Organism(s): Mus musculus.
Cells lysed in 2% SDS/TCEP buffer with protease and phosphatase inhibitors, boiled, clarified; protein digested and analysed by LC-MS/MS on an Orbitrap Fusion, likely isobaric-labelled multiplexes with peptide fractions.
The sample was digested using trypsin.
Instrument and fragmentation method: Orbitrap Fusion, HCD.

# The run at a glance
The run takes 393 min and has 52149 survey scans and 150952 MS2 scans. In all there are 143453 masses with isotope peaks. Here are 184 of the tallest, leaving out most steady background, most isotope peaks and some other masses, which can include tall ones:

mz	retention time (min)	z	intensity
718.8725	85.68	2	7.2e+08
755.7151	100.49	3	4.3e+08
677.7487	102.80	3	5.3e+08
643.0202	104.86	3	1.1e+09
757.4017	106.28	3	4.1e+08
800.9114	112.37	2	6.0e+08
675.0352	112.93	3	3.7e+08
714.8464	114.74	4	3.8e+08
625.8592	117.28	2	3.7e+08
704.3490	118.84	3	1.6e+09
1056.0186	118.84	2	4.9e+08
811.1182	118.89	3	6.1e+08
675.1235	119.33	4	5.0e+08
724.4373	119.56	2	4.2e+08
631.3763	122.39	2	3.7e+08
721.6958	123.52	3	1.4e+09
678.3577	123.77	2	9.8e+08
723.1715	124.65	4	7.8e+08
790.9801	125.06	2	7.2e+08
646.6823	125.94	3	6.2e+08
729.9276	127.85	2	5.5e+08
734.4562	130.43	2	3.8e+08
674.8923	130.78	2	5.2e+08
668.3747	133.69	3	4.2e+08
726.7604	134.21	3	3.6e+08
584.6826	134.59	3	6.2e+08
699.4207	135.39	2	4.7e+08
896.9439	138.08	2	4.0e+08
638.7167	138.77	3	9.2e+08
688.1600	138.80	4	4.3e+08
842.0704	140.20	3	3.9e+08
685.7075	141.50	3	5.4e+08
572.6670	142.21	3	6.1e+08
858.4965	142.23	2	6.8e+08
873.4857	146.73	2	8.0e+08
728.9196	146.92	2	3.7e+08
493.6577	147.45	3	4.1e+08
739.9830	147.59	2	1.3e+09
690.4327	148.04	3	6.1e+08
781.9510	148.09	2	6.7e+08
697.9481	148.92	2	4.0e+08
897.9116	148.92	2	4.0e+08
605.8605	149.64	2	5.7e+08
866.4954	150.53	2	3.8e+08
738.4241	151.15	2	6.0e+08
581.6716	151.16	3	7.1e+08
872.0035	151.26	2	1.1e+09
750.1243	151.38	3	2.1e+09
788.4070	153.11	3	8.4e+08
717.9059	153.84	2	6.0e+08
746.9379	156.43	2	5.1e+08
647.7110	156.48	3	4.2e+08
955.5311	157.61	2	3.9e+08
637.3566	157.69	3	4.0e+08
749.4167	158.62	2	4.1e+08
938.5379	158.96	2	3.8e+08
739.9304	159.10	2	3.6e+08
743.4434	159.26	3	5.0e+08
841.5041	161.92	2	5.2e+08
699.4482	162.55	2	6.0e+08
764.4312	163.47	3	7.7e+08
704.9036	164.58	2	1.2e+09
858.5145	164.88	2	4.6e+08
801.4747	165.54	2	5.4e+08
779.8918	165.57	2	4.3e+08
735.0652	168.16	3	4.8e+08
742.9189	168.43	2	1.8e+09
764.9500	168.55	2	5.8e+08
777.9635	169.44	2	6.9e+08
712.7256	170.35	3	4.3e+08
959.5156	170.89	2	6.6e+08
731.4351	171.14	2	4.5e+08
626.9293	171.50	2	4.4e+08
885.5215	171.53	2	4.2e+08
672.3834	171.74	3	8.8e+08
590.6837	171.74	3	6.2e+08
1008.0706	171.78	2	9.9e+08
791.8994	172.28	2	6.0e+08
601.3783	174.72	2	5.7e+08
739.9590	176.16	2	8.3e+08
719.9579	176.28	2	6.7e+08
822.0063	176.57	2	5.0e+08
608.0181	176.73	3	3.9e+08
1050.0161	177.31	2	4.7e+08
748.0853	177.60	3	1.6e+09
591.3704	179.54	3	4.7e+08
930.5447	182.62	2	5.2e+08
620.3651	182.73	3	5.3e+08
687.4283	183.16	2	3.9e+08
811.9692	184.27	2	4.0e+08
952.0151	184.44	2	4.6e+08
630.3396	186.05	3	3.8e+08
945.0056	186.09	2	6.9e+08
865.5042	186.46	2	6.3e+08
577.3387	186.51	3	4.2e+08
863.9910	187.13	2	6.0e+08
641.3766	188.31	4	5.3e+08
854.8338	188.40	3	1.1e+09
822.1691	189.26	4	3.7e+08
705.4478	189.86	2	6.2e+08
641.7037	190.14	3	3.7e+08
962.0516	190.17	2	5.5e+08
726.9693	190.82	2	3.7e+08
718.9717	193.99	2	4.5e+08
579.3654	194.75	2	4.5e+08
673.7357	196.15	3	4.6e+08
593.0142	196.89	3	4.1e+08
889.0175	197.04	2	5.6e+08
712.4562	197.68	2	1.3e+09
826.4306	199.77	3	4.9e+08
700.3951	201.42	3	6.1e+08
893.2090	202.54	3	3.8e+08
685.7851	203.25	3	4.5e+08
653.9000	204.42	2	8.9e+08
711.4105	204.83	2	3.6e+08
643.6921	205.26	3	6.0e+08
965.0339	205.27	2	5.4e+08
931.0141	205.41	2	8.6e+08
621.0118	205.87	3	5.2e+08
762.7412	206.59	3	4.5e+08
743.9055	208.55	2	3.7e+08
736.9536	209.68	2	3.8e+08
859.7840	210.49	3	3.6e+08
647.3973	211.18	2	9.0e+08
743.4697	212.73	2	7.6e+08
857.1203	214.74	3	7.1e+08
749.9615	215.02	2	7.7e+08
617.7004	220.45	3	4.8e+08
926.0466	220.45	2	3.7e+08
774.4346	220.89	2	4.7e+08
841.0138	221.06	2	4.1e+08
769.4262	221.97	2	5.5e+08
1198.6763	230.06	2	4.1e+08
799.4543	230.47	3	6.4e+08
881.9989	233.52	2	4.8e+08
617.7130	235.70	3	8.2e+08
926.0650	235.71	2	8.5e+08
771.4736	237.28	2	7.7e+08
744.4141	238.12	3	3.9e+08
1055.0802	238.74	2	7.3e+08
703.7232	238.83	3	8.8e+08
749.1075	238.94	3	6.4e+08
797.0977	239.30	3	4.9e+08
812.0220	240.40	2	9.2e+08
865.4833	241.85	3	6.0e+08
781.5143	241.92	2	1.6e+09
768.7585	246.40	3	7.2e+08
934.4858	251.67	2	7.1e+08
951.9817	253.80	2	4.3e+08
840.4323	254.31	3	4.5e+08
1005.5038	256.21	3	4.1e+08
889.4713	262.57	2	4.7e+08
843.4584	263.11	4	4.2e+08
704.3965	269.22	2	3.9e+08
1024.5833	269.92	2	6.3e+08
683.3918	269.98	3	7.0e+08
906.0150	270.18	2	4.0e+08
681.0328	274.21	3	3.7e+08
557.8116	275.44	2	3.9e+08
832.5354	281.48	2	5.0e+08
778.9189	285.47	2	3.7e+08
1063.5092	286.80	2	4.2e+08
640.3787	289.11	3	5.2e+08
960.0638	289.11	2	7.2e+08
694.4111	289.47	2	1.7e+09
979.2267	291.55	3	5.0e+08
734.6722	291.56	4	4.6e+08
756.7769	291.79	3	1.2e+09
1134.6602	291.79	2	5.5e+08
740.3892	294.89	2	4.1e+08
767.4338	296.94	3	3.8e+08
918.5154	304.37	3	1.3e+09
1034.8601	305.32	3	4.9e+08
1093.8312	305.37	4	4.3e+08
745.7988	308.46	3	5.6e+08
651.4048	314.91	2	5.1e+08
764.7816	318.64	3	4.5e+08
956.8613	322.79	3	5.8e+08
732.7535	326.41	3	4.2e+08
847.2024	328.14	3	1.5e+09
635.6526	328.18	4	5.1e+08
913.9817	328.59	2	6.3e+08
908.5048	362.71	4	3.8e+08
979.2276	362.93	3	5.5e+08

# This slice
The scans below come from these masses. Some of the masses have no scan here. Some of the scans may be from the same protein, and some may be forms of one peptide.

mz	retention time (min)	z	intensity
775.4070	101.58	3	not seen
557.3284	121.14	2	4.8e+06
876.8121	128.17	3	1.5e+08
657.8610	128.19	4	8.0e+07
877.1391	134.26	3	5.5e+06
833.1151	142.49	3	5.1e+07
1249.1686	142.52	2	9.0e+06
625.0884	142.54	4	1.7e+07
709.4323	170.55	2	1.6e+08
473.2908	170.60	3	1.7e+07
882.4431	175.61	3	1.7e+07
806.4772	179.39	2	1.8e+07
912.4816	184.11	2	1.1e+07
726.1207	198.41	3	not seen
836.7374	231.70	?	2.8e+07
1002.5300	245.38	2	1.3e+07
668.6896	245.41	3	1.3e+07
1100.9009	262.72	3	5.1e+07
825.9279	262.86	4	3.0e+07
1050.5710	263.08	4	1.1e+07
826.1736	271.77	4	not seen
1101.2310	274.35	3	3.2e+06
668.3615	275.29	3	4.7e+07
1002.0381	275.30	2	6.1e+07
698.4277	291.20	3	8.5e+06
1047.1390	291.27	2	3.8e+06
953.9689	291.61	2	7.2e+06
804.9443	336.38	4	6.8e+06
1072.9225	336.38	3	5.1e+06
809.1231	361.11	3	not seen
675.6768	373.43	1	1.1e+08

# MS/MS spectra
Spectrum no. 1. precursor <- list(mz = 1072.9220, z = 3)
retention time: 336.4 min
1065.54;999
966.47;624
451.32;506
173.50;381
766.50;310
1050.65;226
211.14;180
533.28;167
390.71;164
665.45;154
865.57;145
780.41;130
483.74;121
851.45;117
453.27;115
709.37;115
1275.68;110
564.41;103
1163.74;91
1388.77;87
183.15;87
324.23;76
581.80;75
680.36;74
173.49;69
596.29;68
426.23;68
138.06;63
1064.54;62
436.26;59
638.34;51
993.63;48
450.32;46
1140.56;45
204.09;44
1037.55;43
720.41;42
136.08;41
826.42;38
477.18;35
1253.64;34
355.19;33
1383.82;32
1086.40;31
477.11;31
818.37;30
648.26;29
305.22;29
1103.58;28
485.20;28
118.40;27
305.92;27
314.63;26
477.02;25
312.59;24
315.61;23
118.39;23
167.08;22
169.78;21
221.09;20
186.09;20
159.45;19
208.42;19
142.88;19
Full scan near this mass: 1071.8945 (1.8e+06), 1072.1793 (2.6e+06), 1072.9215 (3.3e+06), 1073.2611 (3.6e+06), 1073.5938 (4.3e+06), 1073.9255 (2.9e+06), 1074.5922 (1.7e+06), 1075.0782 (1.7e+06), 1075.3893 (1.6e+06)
Fragment ions:
Imm-Y: 136.08
int PL-CO: 183.15
int GQ: 186.09
int PL: 211.14
int GY: 221.09
intact tag: 305.22
y(3)-H2O++: 324.23
b(1): 436.26
y(1): 451.32
int PLIE: 453.27
y(2): 564.41
b(2): 596.29
y(3): 665.45
b(3): 709.37
y(4): 766.50
b(4): 780.41
b(5): 851.45
y(5): 865.57
b(6): 966.47
y(6): 993.63
a(7): 1037.55
y(7): 1050.65
b(7): 1065.54
y(8): 1163.74
b(9): 1275.68
y(10): 1383.82
b(10): 1388.77
First choice: (tmtpro)-MC(cam)LAADVPLIESGTAGYLGQVTTIK(tmtpro) (prob. 0.99)
From: SUMO-activating enzyme subunit 2 (Uba2, Q9Z1F9)

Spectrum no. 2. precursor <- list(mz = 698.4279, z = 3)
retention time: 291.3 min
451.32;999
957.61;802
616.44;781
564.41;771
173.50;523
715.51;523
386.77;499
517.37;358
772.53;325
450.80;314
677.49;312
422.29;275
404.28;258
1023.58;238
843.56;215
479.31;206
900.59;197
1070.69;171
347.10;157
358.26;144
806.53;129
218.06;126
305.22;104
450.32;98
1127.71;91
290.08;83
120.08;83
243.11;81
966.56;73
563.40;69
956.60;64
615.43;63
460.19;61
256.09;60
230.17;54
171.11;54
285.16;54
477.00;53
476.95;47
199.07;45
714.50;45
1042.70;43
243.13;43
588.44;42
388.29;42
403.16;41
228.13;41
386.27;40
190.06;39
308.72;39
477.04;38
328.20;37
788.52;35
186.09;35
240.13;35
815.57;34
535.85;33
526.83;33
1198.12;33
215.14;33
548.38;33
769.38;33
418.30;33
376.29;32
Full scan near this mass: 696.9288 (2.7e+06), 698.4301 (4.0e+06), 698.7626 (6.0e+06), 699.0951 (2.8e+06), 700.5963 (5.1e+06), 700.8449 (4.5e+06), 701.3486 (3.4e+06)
Fragment ions:
int GI: 171.11
int GAG: 186.09
int GC(cam)-CO: 190.06
int EL-CO: 215.14
int GC(cam): 218.06
int VGA: 228.13
int GAGG: 243.11
int EL: 243.13
int VGAG: 285.16
int C(cam)E: 290.08
intact tag: 305.22
int GC(cam)E: 347.10
a(1): 376.29
int C(cam)EL: 403.16
b(1): 404.28
y(1): 451.32
int IGC(cam)E: 460.19
b(2): 517.37
y(2): 564.41
a(3): 588.44
b(3): 616.44
y(3): 677.49
b(4): 715.51
b(5): 772.53
y(4)-H2O: 788.52
y(4): 806.53
a(6): 815.57
b(6): 843.56
b(7): 900.59
b(8): 957.61
y(5): 966.56
y(6): 1023.58
a(9): 1042.70
b(9): 1070.69
b(10): 1127.71
First choice: (tmtpro)-VLVVGAGGIGC(cam)ELLK(tmtpro) (prob. 0.99)
From: SUMO-activating enzyme subunit 2 (Uba2, Q9Z1F9)

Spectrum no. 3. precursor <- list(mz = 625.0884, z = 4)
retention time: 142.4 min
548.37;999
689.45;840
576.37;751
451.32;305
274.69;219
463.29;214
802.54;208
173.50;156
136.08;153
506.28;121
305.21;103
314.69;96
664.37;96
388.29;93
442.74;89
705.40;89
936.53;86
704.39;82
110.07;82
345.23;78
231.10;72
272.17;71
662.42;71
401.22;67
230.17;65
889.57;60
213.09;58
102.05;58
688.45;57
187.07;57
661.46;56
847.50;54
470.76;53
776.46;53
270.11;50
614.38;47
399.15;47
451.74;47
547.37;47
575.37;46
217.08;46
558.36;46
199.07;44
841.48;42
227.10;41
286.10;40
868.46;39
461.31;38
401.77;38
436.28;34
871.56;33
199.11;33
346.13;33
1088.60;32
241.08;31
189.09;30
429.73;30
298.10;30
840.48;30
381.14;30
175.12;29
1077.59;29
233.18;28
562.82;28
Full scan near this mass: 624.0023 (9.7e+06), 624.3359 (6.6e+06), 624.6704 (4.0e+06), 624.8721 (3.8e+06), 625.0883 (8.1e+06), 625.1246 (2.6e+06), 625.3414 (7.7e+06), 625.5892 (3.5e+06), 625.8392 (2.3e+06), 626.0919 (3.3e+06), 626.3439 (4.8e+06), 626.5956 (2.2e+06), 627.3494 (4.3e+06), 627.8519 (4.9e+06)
Fragment ions:
Imm-E: 102.05
int EG: 187.07
int SE-CO: 189.09
int SE-H2O: 199.07
int ET-H2O: 213.09
int SE: 217.08
int ET: 231.10
y(2)++: 274.69
intact tag: 305.21
int SEE: 346.13
y(1): 451.32
b(2): 463.29
y(2): 548.37
b(3)-H2O: 558.36
b(3): 576.37
a(4): 661.46
y(3): 662.42
b(4): 689.45
y(4): 776.46
b(5): 802.54
y(5): 847.50
b(6)-H2O: 871.56
b(6): 889.57
y(7): 1077.59
First choice: (tmtpro)-GTILISSEEGETEANNPK(tmtpro) (prob. 0.99)
From: SUMO-activating enzyme subunit 2 (Uba2, Q9Z1F9)

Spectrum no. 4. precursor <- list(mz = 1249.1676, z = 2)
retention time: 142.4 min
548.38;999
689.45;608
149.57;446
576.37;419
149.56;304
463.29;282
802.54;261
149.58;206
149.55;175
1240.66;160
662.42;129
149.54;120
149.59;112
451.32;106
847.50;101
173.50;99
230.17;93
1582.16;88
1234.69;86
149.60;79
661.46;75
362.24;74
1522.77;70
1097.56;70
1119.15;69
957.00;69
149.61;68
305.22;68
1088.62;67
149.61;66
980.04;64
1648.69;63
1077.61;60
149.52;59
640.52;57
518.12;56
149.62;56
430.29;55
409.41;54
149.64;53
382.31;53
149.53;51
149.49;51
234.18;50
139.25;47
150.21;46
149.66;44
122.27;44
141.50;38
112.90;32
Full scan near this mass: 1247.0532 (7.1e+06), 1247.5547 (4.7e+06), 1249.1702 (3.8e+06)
The same neutral mass as scan 3, at another charge and at about the same time. Shared peaks include scan 3's b(2), b(3), b(4), b(5), y(1), y(2), y(3) and y(5).
Fragment ions:
intact tag: 305.22
b(1): 362.24
y(1): 451.32
b(2): 463.29
y(2): 548.38
b(3): 576.37
a(4): 661.46
y(3): 662.42
b(4): 689.45
b(5): 802.54
y(5): 847.50
b(9): 1234.69
prec-NH3++: 1240.66
First choice: (tmtpro)-GTILISSEEGETEANNPK(tmtpro) (prob. 0.99)
From: SUMO-activating enzyme subunit 2 (Uba2, Q9Z1F9)

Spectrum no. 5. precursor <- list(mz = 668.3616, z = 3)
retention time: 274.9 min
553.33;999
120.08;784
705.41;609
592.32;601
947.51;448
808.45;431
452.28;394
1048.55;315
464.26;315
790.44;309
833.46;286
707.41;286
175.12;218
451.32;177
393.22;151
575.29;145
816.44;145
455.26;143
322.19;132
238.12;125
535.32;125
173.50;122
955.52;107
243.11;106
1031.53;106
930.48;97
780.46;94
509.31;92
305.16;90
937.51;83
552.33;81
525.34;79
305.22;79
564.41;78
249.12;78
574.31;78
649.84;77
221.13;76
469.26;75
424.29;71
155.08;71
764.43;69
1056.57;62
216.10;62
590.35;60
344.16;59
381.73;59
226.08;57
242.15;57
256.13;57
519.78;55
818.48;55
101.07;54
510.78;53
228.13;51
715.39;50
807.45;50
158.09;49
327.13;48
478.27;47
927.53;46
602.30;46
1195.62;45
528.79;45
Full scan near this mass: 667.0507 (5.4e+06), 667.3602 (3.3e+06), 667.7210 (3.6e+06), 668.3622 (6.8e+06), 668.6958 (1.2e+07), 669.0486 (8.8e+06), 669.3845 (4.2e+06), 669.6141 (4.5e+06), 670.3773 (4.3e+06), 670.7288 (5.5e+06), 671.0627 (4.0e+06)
Fragment ions:
Imm-Q: 101.07
Imm-F: 120.08
int PG: 155.08
y(1)-NH3: 158.09
y(1): 175.12
int TN: 216.10
int TF-CO: 221.13
int TPG-H2O: 238.12
int QI: 242.15
int NQ: 243.11
int TF: 249.12
int TPG: 256.13
y(2)-NH3: 305.16
intact tag: 305.22
y(2): 322.19
int TNQ: 344.16
y(3): 393.22
a(1): 424.29
b(1): 452.28
y(4): 464.26
a(2): 525.34
b(2)-H2O: 535.32
b(2): 553.33
y(5)-NH3: 575.29
y(5): 592.32
y(6): 705.41
b(4): 707.41
a(5): 780.46
b(5)-H2O: 790.44
b(5): 808.45
y(7)-NH3: 816.44
y(7): 833.46
a(6): 927.53
y(8)-NH3: 930.48
b(6)-H2O: 937.51
y(8): 947.51
b(6): 955.52
y(9)-NH3: 1031.53
y(9): 1048.55
b(7): 1056.57
y(10): 1195.62
First choice: (tmtpro)-FTPGTFTNQIQAAFR (prob. 0.99)
From: Small ribosomal subunit protein uS2 (Rpsa, P14206)

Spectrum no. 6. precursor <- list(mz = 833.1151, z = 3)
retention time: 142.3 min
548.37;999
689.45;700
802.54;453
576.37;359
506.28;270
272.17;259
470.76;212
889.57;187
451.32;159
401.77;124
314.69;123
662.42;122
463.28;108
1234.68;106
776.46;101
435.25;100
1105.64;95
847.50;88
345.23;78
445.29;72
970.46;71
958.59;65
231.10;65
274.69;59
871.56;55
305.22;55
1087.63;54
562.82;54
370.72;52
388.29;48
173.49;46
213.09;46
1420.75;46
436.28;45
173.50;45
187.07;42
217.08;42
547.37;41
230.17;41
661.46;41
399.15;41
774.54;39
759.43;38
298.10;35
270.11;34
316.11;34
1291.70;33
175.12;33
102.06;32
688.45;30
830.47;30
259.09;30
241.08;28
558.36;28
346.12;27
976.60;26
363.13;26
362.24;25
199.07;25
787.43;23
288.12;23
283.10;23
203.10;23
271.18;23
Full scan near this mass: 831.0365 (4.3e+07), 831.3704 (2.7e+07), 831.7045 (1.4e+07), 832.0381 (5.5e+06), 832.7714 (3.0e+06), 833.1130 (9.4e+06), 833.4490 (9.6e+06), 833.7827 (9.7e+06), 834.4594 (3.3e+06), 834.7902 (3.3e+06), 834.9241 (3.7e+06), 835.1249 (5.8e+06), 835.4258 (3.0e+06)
The same neutral mass as scan 3, in a different charge state and at about the same time. Recurring here: scan 3's b(5), b(6), y(1), y(2), y(2)++, y(3), y(4) and y(5).
Fragment ions:
Imm-E: 102.06
int EG: 187.07
int SE-H2O: 199.07
int ET-CO: 203.10
int ET-H2O: 213.09
int SE: 217.08
int ET: 231.10
int EE-H2O: 241.08
int EE: 259.09
int GET-H2O: 270.11
y(2)++: 274.69
int GET: 288.12
int EEG-H2O: 298.10
intact tag: 305.22
int EEG: 316.11
int SEE: 346.12
b(1): 362.24
y(1): 451.32
b(2): 463.28
y(2): 548.37
b(3)-H2O: 558.36
b(3): 576.37
a(4): 661.46
y(3): 662.42
b(4): 689.45
y(4)-NH3: 759.43
a(5): 774.54
y(4): 776.46
b(5): 802.54
y(5)-NH3: 830.47
y(5): 847.50
b(6)-H2O: 871.56
b(6): 889.57
b(7)-H2O: 958.59
b(7): 976.60
b(8)-H2O: 1087.63
b(8): 1105.64
b(9): 1234.68
b(10): 1291.70
b(11): 1420.75
First choice: (tmtpro)-GTILISSEEGETEANNPK(tmtpro) (prob. 0.99)
From: SUMO-activating enzyme subunit 2 (Uba2, Q9Z1F9)

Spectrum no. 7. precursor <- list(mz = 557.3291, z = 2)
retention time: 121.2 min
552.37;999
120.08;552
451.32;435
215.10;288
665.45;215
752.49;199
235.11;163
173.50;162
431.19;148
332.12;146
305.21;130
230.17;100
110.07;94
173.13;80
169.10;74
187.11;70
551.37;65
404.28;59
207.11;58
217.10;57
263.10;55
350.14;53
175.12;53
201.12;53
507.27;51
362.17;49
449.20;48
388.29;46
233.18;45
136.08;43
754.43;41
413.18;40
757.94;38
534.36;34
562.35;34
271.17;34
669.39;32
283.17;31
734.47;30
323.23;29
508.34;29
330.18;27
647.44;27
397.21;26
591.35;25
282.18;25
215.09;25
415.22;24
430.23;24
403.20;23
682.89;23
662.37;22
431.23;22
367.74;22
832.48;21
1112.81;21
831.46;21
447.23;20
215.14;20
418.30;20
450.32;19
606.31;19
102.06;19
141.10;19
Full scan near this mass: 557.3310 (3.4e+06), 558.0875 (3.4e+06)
Fragment ions:
Imm-F: 120.08
int SI-CO: 173.13
a(2): 187.11
int SI: 201.12
int FS-CO: 207.11
b(2): 215.10
int IT: 215.14
int FS-H2O: 217.10
int FS: 235.11
int DF: 263.10
intact tag: 305.21
int DFS-H2O: 332.12
int DFS: 350.14
b(3): 362.17
y(4)-H2O++: 367.74
b(4)-H2O: 431.19
b(4): 449.20
y(1): 451.32
y(2)-H2O: 534.36
y(2): 552.37
y(3)-H2O: 647.44
y(3): 665.45
y(4)-H2O: 734.47
y(4): 752.49
First choice: VDFSITK(tmtpro) (prob. 0.98)
From: Transformer-2 protein homolog beta (Tra2b, P62996)

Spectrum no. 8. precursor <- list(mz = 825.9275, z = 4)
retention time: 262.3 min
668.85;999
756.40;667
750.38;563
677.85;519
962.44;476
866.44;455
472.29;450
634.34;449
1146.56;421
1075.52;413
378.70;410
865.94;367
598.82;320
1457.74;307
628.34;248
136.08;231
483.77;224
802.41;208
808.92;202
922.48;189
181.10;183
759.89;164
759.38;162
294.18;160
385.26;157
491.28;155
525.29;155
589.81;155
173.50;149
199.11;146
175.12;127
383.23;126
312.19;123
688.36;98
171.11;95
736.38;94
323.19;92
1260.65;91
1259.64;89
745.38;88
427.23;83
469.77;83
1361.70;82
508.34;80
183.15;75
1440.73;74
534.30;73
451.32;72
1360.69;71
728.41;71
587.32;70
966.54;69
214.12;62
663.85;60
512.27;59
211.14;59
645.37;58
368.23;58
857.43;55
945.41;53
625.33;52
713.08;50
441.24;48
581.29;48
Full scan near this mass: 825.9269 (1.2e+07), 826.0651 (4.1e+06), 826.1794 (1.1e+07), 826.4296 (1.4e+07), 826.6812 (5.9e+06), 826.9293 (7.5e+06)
Fragment ions:
Imm-Y: 136.08
int PT-CO: 171.11
y(1): 175.12
int PT-H2O: 181.10
int PL-CO: 183.15
int PT: 199.11
int PL: 211.14
int VN: 214.12
int PLT-H2O: 294.18
int PLT: 312.19
y(3)-NH3: 368.23
b(4)++: 378.70
int PTIA: 383.23
y(3): 385.26
b(5)++: 427.23
int PLTE: 441.24
y(4): 472.29
b(6)++: 483.77
b(2): 491.28
int PLTEA: 512.27
b(7)-H2O++: 525.29
b(7)++: 534.30
y(5): 587.32
b(8)-H2O++: 589.81
b(8)++: 598.82
b(9)-H2O++: 625.33
b(3): 628.34
b(9)++: 634.34
b(10)-H2O++: 668.85
b(10)++: 677.85
y(6): 688.36
a(4): 728.41
b(11)-H2O++: 750.38
b(4): 756.40
b(11)++: 759.38
b(11)++ iso1: 759.89
y(7): 802.41
b(12)++: 808.92
b(13)-NH3++: 857.43
b(13)++: 865.94
b(13)++ iso1: 866.44
b(14)++: 922.48
y(8)-NH3: 945.41
y(8): 962.44
b(6): 966.54
y(9): 1075.52
y(10): 1146.56
y(11): 1259.64
y(11) iso1: 1260.65
y(12): 1360.69
y(12) iso1: 1361.70
y(13): 1457.74
First choice: (tmtpro)-ADHQPLTEASYVNLPTIALC(cam)NTDSPLR (prob. 0.99)
From: Small ribosomal subunit protein uS2 (Rpsa, P14206)

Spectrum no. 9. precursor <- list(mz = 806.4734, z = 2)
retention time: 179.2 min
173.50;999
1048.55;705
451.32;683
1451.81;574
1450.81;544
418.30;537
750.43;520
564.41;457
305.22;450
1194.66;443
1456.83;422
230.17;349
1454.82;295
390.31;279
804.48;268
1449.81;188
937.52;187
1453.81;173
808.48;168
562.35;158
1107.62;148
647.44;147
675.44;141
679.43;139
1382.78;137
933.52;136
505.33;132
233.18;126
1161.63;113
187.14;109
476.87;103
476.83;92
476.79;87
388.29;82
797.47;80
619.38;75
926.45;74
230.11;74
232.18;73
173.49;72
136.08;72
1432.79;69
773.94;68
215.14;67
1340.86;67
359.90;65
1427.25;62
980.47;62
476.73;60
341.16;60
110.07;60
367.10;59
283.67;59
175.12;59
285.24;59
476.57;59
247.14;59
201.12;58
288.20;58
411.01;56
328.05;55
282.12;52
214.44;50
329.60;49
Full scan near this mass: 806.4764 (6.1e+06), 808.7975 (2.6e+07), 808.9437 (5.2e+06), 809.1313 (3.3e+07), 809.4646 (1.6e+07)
Fragment ions:
intact tag: 305.22
a(1): 390.31
b(1): 418.30
y(1): 451.32
b(2): 505.33
b(3): 562.35
y(2): 564.41
a(4): 647.44
b(4): 675.44
y(3): 679.43
prec-H2O++: 797.47
b(5): 804.48
y(4): 808.48
b(6): 933.52
y(5): 937.52
b(7): 1048.55
y(7): 1107.62
b(8): 1161.63
y(8): 1194.66
First choice: (tmtpro)-ISGLEEDLK(tmtpro) (prob. 0.99)
From: Rho-associated protein kinase 2 (Rock2, P70336)

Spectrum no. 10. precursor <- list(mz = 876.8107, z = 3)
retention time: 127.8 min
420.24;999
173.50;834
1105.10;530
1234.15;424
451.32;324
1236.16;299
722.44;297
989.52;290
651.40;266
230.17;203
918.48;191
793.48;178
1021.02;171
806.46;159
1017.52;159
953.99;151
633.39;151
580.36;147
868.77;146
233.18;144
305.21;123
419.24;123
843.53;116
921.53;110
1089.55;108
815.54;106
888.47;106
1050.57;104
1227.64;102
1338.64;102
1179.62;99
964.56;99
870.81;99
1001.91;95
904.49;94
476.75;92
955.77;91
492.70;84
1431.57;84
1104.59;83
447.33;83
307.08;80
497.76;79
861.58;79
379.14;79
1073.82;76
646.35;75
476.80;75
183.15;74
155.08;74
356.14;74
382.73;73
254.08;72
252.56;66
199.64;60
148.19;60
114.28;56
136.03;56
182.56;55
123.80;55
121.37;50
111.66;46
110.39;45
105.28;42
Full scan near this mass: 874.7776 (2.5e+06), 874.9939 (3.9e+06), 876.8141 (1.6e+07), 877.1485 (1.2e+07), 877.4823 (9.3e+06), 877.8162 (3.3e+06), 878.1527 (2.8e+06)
Fragment ions:
intact tag: 305.21
int PEE: 356.14
b(1): 420.24
y(1): 451.32
y(2): 580.36
y(3)-H2O: 633.39
b(3): 646.35
y(3): 651.40
y(4): 722.44
y(5): 793.48
y(9)++: 806.46
prec-H2O+++: 870.81
b(5): 888.47
b(10)++: 918.48
y(6): 921.53
b(11)++: 953.99
b(12)++: 989.52
b(6): 1017.52
y(7): 1050.57
b(14)++: 1089.55
y(14)++: 1105.10
y(8): 1179.62
First choice: (tmtpro)-DPEEIEK(tmtpro)EEQAAAEK(tmtpro) (prob. 0.99)
From: Small ribosomal subunit protein uS2 (Rpsa, P14206)

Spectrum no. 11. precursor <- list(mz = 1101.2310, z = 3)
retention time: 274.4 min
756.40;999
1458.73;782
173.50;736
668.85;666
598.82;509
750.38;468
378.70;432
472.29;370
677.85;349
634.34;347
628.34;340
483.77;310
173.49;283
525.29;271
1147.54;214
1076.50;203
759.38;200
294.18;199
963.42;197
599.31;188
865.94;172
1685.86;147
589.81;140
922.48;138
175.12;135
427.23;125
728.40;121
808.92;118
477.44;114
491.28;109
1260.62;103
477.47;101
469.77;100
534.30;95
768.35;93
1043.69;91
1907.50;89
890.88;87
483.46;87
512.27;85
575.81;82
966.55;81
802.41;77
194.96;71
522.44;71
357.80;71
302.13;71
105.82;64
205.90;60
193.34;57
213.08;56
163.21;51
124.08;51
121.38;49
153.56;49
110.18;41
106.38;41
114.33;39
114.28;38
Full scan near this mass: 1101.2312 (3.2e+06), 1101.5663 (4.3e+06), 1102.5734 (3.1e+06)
Compared with scan 8, the neutral mass is about 0.99 Da heavier. Recurring here: scan 8's b(9)++, b(10)++, b(11)++, b(12)++, b(13)++, b(14)++, y(1) and y(4). Moved by the same mass: scan 8's y(8) to 963.42, y(9) to 1076.50, y(10) to 1147.54, y(11) to 1260.62, y(13) to 1458.73.
Fragment ions:
y(1): 175.12
int TEA: 302.13
b(4)++: 378.70
b(5)++: 427.23
y(4): 472.29
b(6)++: 483.77
b(2): 491.28
int PLTEA: 512.27
b(7)-H2O++: 525.29
b(7)++: 534.30
b(8)-H2O++: 589.81
b(8)++: 598.82
b(3): 628.34
b(9)++: 634.34
b(10)-H2O++: 668.85
b(10)++: 677.85
a(4): 728.40
b(11)-H2O++: 750.38
b(4): 756.40
b(11)++: 759.38
b(12)++: 808.92
b(13)++: 865.94
b(14)++: 922.48
y(8): 963.42
b(6): 966.55
y(9): 1076.50
y(10): 1147.54
y(11): 1260.62
y(13): 1458.73
y(15): 1685.86
First choice: (tmtpro)-ADHQPLTEASYVNLPTIALC(cam)N(deam)TDSPLR (prob. 0.85)
From: Small ribosomal subunit protein uS2 (Rpsa, P14206)

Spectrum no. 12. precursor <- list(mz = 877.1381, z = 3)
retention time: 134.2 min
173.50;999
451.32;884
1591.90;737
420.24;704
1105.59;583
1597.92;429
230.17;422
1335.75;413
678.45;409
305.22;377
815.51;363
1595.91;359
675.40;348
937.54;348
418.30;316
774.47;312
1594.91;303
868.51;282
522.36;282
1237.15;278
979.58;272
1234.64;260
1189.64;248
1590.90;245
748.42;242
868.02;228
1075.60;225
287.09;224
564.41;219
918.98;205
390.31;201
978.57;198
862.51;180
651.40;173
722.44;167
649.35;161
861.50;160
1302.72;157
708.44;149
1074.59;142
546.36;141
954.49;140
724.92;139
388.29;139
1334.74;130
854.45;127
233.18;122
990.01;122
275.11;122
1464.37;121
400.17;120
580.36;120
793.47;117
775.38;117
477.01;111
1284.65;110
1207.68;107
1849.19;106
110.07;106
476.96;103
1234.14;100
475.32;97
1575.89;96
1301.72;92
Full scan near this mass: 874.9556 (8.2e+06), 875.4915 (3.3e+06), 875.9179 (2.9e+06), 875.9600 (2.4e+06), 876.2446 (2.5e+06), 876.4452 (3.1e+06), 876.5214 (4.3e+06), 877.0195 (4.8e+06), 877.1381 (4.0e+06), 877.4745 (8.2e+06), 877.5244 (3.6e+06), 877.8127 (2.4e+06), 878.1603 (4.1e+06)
Compared with scan 10, this peptide measures about 0.98 Da heavier. Shared peaks include that scan's b(1), y(1), y(2), y(3), y(4) and y(5). Moved by the same mass, divided by the ion's charge: that scan's b(10)++ to 918.98, b(11)++ to 954.49, b(12)++ to 990.01, y(14)++ to 1105.59.
Fragment ions:
intact tag: 305.22
b(1): 420.24
y(1): 451.32
y(2): 580.36
y(3): 651.40
y(4): 722.44
b(4): 775.38
y(5): 793.47
b(9)++: 854.45
b(10)++: 918.98
b(11)++: 954.49
b(12)++: 990.01
y(14)++: 1105.59
y(9)-H2O: 1594.91
y(9)-H2O iso1: 1595.91
First choice: (tmtpro)-DPEEIEK(tmtpro)EEQ(deam)AAAEK(tmtpro) (prob. 0.98)
From: Small ribosomal subunit protein uS2 (Rpsa, P14206)

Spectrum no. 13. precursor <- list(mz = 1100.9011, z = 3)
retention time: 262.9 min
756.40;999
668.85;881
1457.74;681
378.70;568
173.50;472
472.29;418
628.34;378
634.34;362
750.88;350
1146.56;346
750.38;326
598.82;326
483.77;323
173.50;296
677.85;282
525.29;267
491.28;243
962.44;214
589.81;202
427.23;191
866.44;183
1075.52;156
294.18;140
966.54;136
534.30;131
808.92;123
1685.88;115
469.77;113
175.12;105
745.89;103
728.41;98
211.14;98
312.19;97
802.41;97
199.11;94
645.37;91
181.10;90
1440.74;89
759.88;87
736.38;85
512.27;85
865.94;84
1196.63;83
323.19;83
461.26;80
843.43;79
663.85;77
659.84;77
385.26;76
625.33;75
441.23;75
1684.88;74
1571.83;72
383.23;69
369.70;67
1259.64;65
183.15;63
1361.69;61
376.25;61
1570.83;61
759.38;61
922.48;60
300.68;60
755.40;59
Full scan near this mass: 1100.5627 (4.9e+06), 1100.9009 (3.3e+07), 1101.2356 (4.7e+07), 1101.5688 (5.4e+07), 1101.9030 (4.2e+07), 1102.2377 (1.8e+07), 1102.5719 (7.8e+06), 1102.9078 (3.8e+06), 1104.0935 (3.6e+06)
The same neutral mass as scan 8, at another charge. Shared peaks include that scan's y(3), y(4), y(7), y(8), y(9), y(10), y(11) and y(13).
Fragment ions:
y(1): 175.12
int PT-H2O: 181.10
int PL-CO: 183.15
int PT: 199.11
int PL: 211.14
int PLT-H2O: 294.18
int PLT: 312.19
b(4)-H2O++: 369.70
b(1): 376.25
b(4)++: 378.70
int PTIA: 383.23
y(3): 385.26
b(5)++: 427.23
int PLTE: 441.23
y(4): 472.29
b(6)++: 483.77
b(2): 491.28
int PLTEA: 512.27
b(7)-H2O++: 525.29
b(7)++: 534.30
b(8)-H2O++: 589.81
b(8)++: 598.82
b(9)-H2O++: 625.33
b(3): 628.34
b(9)++: 634.34
b(10)-H2O++: 668.85
b(10)++: 677.85
a(4): 728.41
b(11)-H2O++: 750.38
b(11)-H2O++ iso1: 750.88
b(4): 756.40
b(11)++: 759.38
b(11)++ iso1: 759.88
y(7): 802.41
b(12)++: 808.92
b(13)++: 865.94
b(14)++: 922.48
y(8): 962.44
b(6): 966.54
y(9): 1075.52
y(10): 1146.56
b(8): 1196.63
y(11): 1259.64
y(13): 1457.74
y(14): 1570.83
y(14) iso1: 1571.83
y(15): 1684.88
y(15) iso1: 1685.88
First choice: (tmtpro)-ADHQPLTEASYVNLPTIALC(cam)NTDSPLR (prob. 0.99)
From: Small ribosomal subunit protein uS2 (Rpsa, P14206)

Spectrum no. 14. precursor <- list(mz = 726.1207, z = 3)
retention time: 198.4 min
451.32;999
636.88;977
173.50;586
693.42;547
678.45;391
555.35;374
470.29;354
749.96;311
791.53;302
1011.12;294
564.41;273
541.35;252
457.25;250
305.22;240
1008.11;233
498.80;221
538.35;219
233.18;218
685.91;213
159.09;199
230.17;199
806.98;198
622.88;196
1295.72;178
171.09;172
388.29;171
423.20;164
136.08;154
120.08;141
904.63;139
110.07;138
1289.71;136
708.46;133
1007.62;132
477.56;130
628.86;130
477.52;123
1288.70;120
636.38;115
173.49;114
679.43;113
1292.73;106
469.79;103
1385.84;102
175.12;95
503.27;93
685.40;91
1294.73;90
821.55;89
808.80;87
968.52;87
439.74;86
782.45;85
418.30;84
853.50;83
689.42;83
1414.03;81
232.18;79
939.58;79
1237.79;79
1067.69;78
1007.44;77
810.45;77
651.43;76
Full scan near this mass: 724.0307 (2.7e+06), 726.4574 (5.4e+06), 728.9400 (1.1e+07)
Fragment ions:
Imm-Y: 136.08
intact tag: 305.22
y(1): 451.32
b(3)++: 470.29
b(4)++: 498.80
b(5)++: 555.35
y(2): 564.41
b(6)++: 636.88
y(3): 678.45
b(7)++: 693.42
b(8)++: 749.96
y(4): 791.53
b(9)++: 806.98
y(5): 904.63
b(3): 939.58
y(6): 1067.69
y(8): 1237.79
b(7): 1385.84
First choice: (tmtpro)-K(tmtpro)SDGIYIINLK(tmtpro) (prob. 0.99)
From: Small ribosomal subunit protein uS2 (Rpsa, P14206)

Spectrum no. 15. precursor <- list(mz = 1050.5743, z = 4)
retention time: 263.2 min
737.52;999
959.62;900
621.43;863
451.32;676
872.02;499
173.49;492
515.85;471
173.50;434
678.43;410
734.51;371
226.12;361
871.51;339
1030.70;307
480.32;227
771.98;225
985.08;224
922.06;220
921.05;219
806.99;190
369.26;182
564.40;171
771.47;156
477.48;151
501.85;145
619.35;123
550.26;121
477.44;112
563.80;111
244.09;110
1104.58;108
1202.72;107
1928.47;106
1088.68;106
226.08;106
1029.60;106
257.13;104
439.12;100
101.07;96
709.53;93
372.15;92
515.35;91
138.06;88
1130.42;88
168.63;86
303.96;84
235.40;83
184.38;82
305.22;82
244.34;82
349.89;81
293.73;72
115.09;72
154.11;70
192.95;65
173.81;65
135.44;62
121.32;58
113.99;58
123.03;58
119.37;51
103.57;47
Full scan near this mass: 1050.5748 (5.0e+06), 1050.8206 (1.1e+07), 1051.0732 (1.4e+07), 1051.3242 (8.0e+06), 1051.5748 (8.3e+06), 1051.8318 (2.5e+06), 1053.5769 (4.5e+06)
Fragment ions:
Imm-Q: 101.07
int PQ: 226.12
int DQ: 244.09
int QQ: 257.13
intact tag: 305.22
b(1)++: 369.26
int DQQ: 372.15
y(1): 451.32
y(6)++: 480.32
b(4)++: 515.85
y(2): 564.40
int PPVPLD: 619.35
y(3): 621.43
b(7)++: 678.43
a(1): 709.53
y(4): 734.51
b(1): 737.52
b(8)++: 771.47
b(9)++: 806.99
b(10)++: 871.51
b(10)++ iso1: 872.02
b(11)++: 921.05
y(6): 959.62
b(12)++: 985.08
b(4): 1030.70
y(7): 1088.68
y(8): 1202.72
First choice: (tmtpro)-K(tmtpro)PPVPLDWAEVQSQGEANADQQNEPQLGLK(tmtpro) (prob. 0.99)
From: SUMO-activating enzyme subunit 2 (Uba2, Q9Z1F9)

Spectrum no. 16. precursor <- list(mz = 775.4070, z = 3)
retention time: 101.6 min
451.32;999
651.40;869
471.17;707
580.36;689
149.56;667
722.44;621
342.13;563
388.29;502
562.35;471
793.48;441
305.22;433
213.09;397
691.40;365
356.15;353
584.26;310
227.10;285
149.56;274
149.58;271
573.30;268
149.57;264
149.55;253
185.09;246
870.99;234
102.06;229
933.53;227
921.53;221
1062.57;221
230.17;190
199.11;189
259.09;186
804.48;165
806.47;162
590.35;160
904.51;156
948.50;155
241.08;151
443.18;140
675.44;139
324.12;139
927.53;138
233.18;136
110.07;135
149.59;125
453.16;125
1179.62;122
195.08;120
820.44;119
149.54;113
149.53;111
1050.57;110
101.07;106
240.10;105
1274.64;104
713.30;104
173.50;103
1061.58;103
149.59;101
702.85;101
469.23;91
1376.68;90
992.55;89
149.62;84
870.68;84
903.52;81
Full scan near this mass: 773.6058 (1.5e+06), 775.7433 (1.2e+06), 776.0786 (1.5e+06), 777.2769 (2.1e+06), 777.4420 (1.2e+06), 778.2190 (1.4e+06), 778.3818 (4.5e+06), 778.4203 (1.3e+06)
Relative to scan 10, the neutral mass is about 304.21 Da lighter. Recurring here: scan 10's y(2), y(3), y(4), y(5), y(6), y(7), y(8) and y(9)++. Shifted by that mass: scan 10's b(3) to 342.13, b(5) to 584.26, b(6) to 713.30.
Fragment ions:
Imm-Q: 101.07
Imm-E: 102.06
a(2): 185.09
b(2)-H2O: 195.08
int PE-CO: 199.11
b(2): 213.09
int PE: 227.10
int EE-H2O: 241.08
int EE: 259.09
intact tag: 305.22
b(3)-H2O: 324.12
b(3): 342.13
int PEE: 356.15
a(4): 443.18
y(1): 451.32
b(4)-H2O: 453.16
int PEEI: 469.23
b(4): 471.17
y(2)-H2O: 562.35
b(7)++: 573.30
y(2): 580.36
b(5): 584.26
y(3): 651.40
int IEK(tmtpro): 675.44
int EK(tmtpro)E: 691.40
b(6): 713.30
y(4): 722.44
y(5): 793.48
int EIEK(tmtpro): 804.48
y(9)++: 806.47
int EK(tmtpro)EE: 820.44
y(10)++: 870.99
y(6)-H2O: 903.52
y(6)-NH3: 904.51
y(6): 921.53
y(11)++: 927.53
y(7): 1050.57
y(8): 1179.62
b(8): 1274.64
First choice: DPEEIEK(tmtpro)EEQAAAEK(tmtpro) (prob. 0.99)
From: Small ribosomal subunit protein uS2 (Rpsa, P14206)

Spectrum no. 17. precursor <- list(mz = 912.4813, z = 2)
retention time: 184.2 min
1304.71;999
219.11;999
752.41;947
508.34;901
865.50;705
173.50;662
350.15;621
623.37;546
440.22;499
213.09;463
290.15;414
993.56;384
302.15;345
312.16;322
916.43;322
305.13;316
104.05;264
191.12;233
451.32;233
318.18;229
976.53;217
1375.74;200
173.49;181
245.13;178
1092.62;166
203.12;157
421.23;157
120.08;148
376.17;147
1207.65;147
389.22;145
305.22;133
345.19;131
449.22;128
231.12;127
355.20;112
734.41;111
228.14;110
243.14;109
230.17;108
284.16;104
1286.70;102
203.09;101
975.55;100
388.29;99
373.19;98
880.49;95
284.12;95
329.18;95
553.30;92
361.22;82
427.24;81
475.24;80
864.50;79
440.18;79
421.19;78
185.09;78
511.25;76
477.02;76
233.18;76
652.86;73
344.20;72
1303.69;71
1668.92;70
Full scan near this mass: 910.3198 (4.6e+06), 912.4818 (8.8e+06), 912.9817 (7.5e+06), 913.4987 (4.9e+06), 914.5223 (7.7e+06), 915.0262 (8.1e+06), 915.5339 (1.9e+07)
Fragment ions:
Imm-M: 104.05
Imm-F: 120.08
int PD-CO: 185.09
a(2): 191.12
int AM: 203.09
int MV-CO: 203.12
int PD: 213.09
b(2): 219.11
int VQ: 228.14
int MV: 231.12
int IE: 243.14
int APD: 284.12
int AMV: 302.15
intact tag: 305.22
int PDV: 312.16
b(3): 350.15
int AMVA: 373.19
a(4): 421.23
int PDVQ: 440.22
b(4): 449.22
y(1): 451.32
y(2): 508.34
int PDVQI: 553.30
y(3): 623.37
y(9)++: 652.86
y(4)-H2O: 734.41
y(4): 752.41
y(5): 865.50
y(6)-H2O: 975.55
y(6)-NH3: 976.53
y(6): 993.56
y(7): 1092.62
y(8): 1207.65
y(9)-H2O: 1286.70
y(9): 1304.71
y(10): 1375.74
First choice: FAMVAPDVQIEDGK(tmtpro) (prob. 0.99)
From: SUMO-activating enzyme subunit 2 (Uba2, Q9Z1F9)

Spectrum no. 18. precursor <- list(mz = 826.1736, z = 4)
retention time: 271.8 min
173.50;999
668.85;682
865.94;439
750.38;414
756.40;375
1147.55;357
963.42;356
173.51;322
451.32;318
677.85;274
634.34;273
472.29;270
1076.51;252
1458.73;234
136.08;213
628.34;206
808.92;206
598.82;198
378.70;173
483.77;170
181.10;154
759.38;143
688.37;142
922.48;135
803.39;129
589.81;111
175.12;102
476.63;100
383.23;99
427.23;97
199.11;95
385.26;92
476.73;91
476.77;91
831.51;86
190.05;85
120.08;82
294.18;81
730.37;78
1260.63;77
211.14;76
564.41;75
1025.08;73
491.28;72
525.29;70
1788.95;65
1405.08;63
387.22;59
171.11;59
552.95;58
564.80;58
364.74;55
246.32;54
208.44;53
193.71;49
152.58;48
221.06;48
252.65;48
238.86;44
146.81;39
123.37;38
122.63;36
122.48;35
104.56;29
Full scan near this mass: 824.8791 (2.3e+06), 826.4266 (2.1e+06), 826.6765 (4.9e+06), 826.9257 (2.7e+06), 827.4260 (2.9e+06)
The same neutral mass as scan 11, at another charge, but 3 min earlier. Recurring here: scan 11's b(14)++, y(1), y(4), y(8), y(9), y(10), y(11) and y(13).
Fragment ions:
Imm-Y: 136.08
int PT-CO: 171.11
y(1): 175.12
int PT-H2O: 181.10
int PT: 199.11
int PL: 211.14
b(4)++: 378.70
int PTIA: 383.23
y(3): 385.26
b(5)++: 427.23
y(4): 472.29
b(6)++: 483.77
b(2): 491.28
b(7)-H2O++: 525.29
b(8)-H2O++: 589.81
b(8)++: 598.82
b(3): 628.34
b(9)++: 634.34
b(10)-H2O++: 668.85
b(10)++: 677.85
y(6): 688.37
b(11)-H2O++: 750.38
b(4): 756.40
b(11)++: 759.38
y(7): 803.39
b(12)++: 808.92
b(13)++: 865.94
b(14)++: 922.48
y(8): 963.42
y(9): 1076.51
y(10): 1147.55
y(11): 1260.63
y(13): 1458.73
First choice: (tmtpro)-ADHQPLTEASYVNLPTIALC(cam)N(deam)TDSPLR (prob. 0.99)
From: Small ribosomal subunit protein uS2 (Rpsa, P14206)

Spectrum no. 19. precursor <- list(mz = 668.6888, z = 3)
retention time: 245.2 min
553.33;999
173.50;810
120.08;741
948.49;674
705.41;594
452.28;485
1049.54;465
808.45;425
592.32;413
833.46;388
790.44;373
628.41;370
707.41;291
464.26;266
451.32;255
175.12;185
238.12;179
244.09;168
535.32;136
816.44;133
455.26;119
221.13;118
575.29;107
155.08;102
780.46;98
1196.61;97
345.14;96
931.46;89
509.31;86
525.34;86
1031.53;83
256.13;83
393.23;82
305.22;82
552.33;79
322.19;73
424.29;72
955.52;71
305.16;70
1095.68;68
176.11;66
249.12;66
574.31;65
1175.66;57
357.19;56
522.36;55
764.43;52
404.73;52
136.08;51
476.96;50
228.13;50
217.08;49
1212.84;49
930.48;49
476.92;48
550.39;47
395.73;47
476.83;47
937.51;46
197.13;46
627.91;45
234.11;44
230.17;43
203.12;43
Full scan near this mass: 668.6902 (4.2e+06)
Relative to scan 5, this peptide measures about 0.98 Da heavier. Recurring here: that scan's b(6), y(1), y(2), y(3), y(4), y(5), y(6) and y(7). Moved by the same mass: that scan's y(8) to 948.49, y(9) to 1049.54, y(10) to 1196.61.
Fragment ions:
Imm-F: 120.08
int PG: 155.08
y(1): 175.12
int TN(deam): 217.08
int TF-CO: 221.13
int TPG-H2O: 238.12
int N(deam)Q: 244.09
int TF: 249.12
int TPG: 256.13
y(2)-NH3: 305.16
intact tag: 305.22
y(2): 322.19
int TN(deam)Q: 345.14
y(3): 393.23
a(1): 424.29
b(1): 452.28
y(4): 464.26
a(2): 525.34
b(2)-H2O: 535.32
b(2): 553.33
y(5)-NH3: 575.29
y(5): 592.32
y(6): 705.41
b(4): 707.41
a(5): 780.46
b(5)-H2O: 790.44
b(5): 808.45
y(7)-NH3: 816.44
y(7): 833.46
y(8)-NH3: 931.46
b(6)-H2O: 937.51
y(8): 948.49
b(6): 955.52
y(9)-H2O: 1031.53
y(9): 1049.54
y(10): 1196.61
First choice: (tmtpro)-FTPGTFTN(deam)QIQAAFR (prob. 0.99)
From: Small ribosomal subunit protein uS2 (Rpsa, P14206)

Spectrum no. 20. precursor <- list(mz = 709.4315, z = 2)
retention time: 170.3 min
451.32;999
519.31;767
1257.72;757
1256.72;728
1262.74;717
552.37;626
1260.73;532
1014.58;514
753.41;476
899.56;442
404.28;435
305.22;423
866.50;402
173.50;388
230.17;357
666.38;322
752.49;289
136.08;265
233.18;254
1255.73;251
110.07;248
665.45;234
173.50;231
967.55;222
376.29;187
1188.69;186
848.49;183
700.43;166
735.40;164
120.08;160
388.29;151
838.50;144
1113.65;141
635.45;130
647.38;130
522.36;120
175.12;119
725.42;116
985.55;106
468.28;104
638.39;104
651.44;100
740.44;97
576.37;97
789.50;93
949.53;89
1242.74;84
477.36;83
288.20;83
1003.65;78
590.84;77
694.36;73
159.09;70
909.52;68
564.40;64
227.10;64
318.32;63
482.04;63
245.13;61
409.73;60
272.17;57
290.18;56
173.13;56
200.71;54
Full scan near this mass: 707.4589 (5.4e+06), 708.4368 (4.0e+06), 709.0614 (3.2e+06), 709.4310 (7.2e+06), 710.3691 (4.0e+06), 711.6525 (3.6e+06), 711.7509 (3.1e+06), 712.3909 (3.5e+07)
Against scan 7, the neutral mass is about 304.20 Da heavier. The peaks in common include that scan's y(1), y(2), y(3) and y(4). Shifted by that mass: that scan's b(2) to 519.31, b(3) to 666.38, b(4) to 753.41.
Fragment ions:
Imm-F: 120.08
intact tag: 305.22
a(1): 376.29
b(1): 404.28
y(1): 451.32
b(2): 519.31
y(2): 552.37
a(3): 638.39
y(3): 665.45
b(3): 666.38
prec-H2O++: 700.43
a(4): 725.42
b(4)-H2O: 735.40
y(4): 752.49
b(4): 753.41
a(5): 838.50
b(5)-H2O: 848.49
b(5): 866.50
y(5): 899.56
b(6)-H2O: 949.53
b(6): 967.55
y(6): 1014.58
First choice: (tmtpro)-VDFSITK(tmtpro) (prob. 0.99)
From: Transformer-2 protein homolog beta (Tra2b, P62996)

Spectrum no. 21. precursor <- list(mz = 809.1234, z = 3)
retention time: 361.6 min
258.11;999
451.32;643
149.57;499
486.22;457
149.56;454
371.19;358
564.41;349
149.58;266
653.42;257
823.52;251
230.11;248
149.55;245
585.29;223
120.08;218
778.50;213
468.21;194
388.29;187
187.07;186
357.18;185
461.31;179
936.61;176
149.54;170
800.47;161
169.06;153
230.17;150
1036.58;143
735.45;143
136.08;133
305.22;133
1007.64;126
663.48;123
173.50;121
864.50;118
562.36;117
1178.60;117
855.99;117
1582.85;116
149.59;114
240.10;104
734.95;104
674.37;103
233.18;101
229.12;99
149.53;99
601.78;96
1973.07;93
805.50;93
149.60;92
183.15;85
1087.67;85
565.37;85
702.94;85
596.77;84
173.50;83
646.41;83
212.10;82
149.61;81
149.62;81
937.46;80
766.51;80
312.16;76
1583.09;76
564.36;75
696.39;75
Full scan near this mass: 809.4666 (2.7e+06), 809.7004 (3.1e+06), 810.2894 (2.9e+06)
Fragment ions:
b(2)-H2O: 169.06
b(2): 187.07
int LD: 229.12
a(3): 230.11
b(3)-H2O: 240.10
b(3): 258.11
intact tag: 305.22
int GALD: 357.18
b(4): 371.19
y(1): 451.32
b(5)-H2O: 468.21
b(5): 486.22
int K(tmtpro)E: 562.36
y(2): 564.41
b(6): 585.29
y(3): 663.48
y(7)++: 734.95
y(7)++ iso1: 735.45
y(4): 778.50
y(8)++: 800.47
int LQMK(tmtpro): 805.50
y(9)-NH3++: 855.99
y(9)++: 864.50
y(6): 1036.58
First choice: (ac)-SGALDVLQMK(tmtpro)EEDVLK(tmtpro) (prob. 0.99)
From: Small ribosomal subunit protein uS2 (Rpsa, P14206)

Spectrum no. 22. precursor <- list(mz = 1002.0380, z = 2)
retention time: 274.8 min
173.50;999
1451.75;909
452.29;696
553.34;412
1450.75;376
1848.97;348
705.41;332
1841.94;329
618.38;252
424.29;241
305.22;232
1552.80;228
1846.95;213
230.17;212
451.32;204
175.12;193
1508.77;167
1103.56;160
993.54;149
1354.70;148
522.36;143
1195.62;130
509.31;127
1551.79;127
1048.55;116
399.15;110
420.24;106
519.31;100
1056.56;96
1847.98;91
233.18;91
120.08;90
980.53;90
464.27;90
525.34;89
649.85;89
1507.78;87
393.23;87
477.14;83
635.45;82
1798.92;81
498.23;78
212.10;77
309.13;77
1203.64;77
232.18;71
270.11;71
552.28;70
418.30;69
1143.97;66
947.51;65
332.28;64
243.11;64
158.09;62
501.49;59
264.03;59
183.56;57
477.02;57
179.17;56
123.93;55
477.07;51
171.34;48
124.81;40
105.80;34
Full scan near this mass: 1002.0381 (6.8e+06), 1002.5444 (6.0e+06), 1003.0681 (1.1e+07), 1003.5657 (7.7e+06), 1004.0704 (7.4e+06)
The same neutral mass as scan 5, in a different charge state and at about the same time. Shared peaks include that scan's b(7), y(1), y(3), y(4), y(6), y(8), y(9) and y(10).
Fragment ions:
Imm-F: 120.08
y(1)-NH3: 158.09
y(1): 175.12
intact tag: 305.22
y(3): 393.23
a(1): 424.29
b(1): 452.29
y(4): 464.27
a(2): 525.34
b(2): 553.34
y(6): 705.41
y(8): 947.51
y(9): 1048.55
b(7): 1056.56
y(10): 1195.62
y(13): 1450.75
y(14): 1551.79
y(14) iso1: 1552.80
First choice: (tmtpro)-FTPGTFTNQIQAAFR (prob. 0.99)
From: Small ribosomal subunit protein uS2 (Rpsa, P14206)

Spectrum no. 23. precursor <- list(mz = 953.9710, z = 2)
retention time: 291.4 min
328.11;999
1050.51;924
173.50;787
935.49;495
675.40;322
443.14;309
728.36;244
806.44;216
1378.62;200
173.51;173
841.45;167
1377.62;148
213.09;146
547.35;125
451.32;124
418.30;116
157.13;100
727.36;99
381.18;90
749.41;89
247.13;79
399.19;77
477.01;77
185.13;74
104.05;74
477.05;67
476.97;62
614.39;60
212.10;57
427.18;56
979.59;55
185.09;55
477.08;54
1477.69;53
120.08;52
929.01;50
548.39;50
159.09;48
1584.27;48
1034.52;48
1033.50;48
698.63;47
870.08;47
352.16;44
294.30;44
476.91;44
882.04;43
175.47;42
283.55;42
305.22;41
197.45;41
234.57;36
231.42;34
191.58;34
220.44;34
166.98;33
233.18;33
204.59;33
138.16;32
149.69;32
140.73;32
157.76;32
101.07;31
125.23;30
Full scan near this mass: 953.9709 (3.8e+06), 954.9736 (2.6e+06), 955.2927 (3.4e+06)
Fragment ions:
Imm-Q: 101.07
Imm-M: 104.05
y(2): 247.13
intact tag: 305.22
int DPD: 328.11
b(1): 418.30
int PDDV: 427.18
int DPDD: 443.14
b(2): 547.35
b(3): 675.40
b(4): 806.44
b(5): 935.49
b(6): 1050.51
b(9): 1377.62
b(9) iso1: 1378.62
First choice: (tmtpro)-LEQMEDPDDVIALD (prob. 0.99)
From: SUMO-activating enzyme subunit 2 (Uba2, Q9Z1F9)

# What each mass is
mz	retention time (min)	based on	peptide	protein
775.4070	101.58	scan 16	DPEEIEK(tmtpro)EEQAAAEK(tmtpro)	Rpsa
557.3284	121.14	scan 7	VDFSITK(tmtpro)	Tra2b
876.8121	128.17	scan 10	(tmtpro)-DPEEIEK(tmtpro)EEQAAAEK(tmtpro)	Rpsa
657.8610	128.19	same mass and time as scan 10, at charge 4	(tmtpro)-DPEEIEK(tmtpro)EEQAAAEK(tmtpro)	Rpsa
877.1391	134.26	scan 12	(tmtpro)-DPEEIEK(tmtpro)EEQ(deam)AAAEK(tmtpro)	Rpsa
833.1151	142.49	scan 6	(tmtpro)-GTILISSEEGETEANNPK(tmtpro)	Uba2
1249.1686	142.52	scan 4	(tmtpro)-GTILISSEEGETEANNPK(tmtpro)	Uba2
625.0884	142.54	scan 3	(tmtpro)-GTILISSEEGETEANNPK(tmtpro)	Uba2
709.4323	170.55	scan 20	(tmtpro)-VDFSITK(tmtpro)	Tra2b
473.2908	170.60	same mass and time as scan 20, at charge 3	(tmtpro)-VDFSITK(tmtpro)	Tra2b
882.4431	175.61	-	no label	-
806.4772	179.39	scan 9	(tmtpro)-ISGLEEDLK(tmtpro)	Rock2
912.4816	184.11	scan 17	FAMVAPDVQIEDGK(tmtpro)	Uba2
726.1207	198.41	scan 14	(tmtpro)-K(tmtpro)SDGIYIINLK(tmtpro)	Rpsa
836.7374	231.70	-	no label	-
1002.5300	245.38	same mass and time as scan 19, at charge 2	(tmtpro)-FTPGTFTN(deam)QIQAAFR	Rpsa
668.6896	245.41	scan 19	(tmtpro)-FTPGTFTN(deam)QIQAAFR	Rpsa
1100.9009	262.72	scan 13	(tmtpro)-ADHQPLTEASYVNLPTIALC(cam)NTDSPLR	Rpsa
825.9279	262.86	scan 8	(tmtpro)-ADHQPLTEASYVNLPTIALC(cam)NTDSPLR	Rpsa
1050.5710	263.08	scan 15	(tmtpro)-K(tmtpro)PPVPLDWAEVQSQGEANADQQNEPQLGLK(tmtpro)	Uba2
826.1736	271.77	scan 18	(tmtpro)-ADHQPLTEASYVNLPTIALC(cam)N(deam)TDSPLR	Rpsa
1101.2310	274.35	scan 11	(tmtpro)-ADHQPLTEASYVNLPTIALC(cam)N(deam)TDSPLR	Rpsa
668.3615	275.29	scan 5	(tmtpro)-FTPGTFTNQIQAAFR	Rpsa
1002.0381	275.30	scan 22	(tmtpro)-FTPGTFTNQIQAAFR	Rpsa
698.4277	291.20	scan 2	(tmtpro)-VLVVGAGGIGC(cam)ELLK(tmtpro)	Uba2
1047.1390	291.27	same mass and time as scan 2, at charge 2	(tmtpro)-VLVVGAGGIGC(cam)ELLK(tmtpro)	Uba2
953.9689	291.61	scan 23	(tmtpro)-LEQMEDPDDVIALD	Uba2
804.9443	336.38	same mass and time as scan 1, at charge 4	(tmtpro)-MC(cam)LAADVPLIESGTAGYLGQVTTIK(tmtpro)	Uba2
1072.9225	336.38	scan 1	(tmtpro)-MC(cam)LAADVPLIESGTAGYLGQVTTIK(tmtpro)	Uba2
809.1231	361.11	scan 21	(ac)-SGALDVLQMK(tmtpro)EEDVLK(tmtpro)	Rpsa
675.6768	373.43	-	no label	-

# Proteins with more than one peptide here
- Scans 1, 2, 3, 4, 6, 15, 17 and 23: 6 peptides of SUMO-activating enzyme subunit 2 (Uba2, Q9Z1F9). These scans cover residues 20-34, 128-152, 277-306, 471-502 and 625-638 of its 638 residues.
- Scans 5, 8, 10, 11, 12, 13, 14, 16, 18, 19, 21 and 22: 5 peptides of Small ribosomal subunit protein uS2 (Rpsa, P14206). These scans cover residues 2-17, 42-52, 103-117, 129-155 and 206-220 of its 295 residues.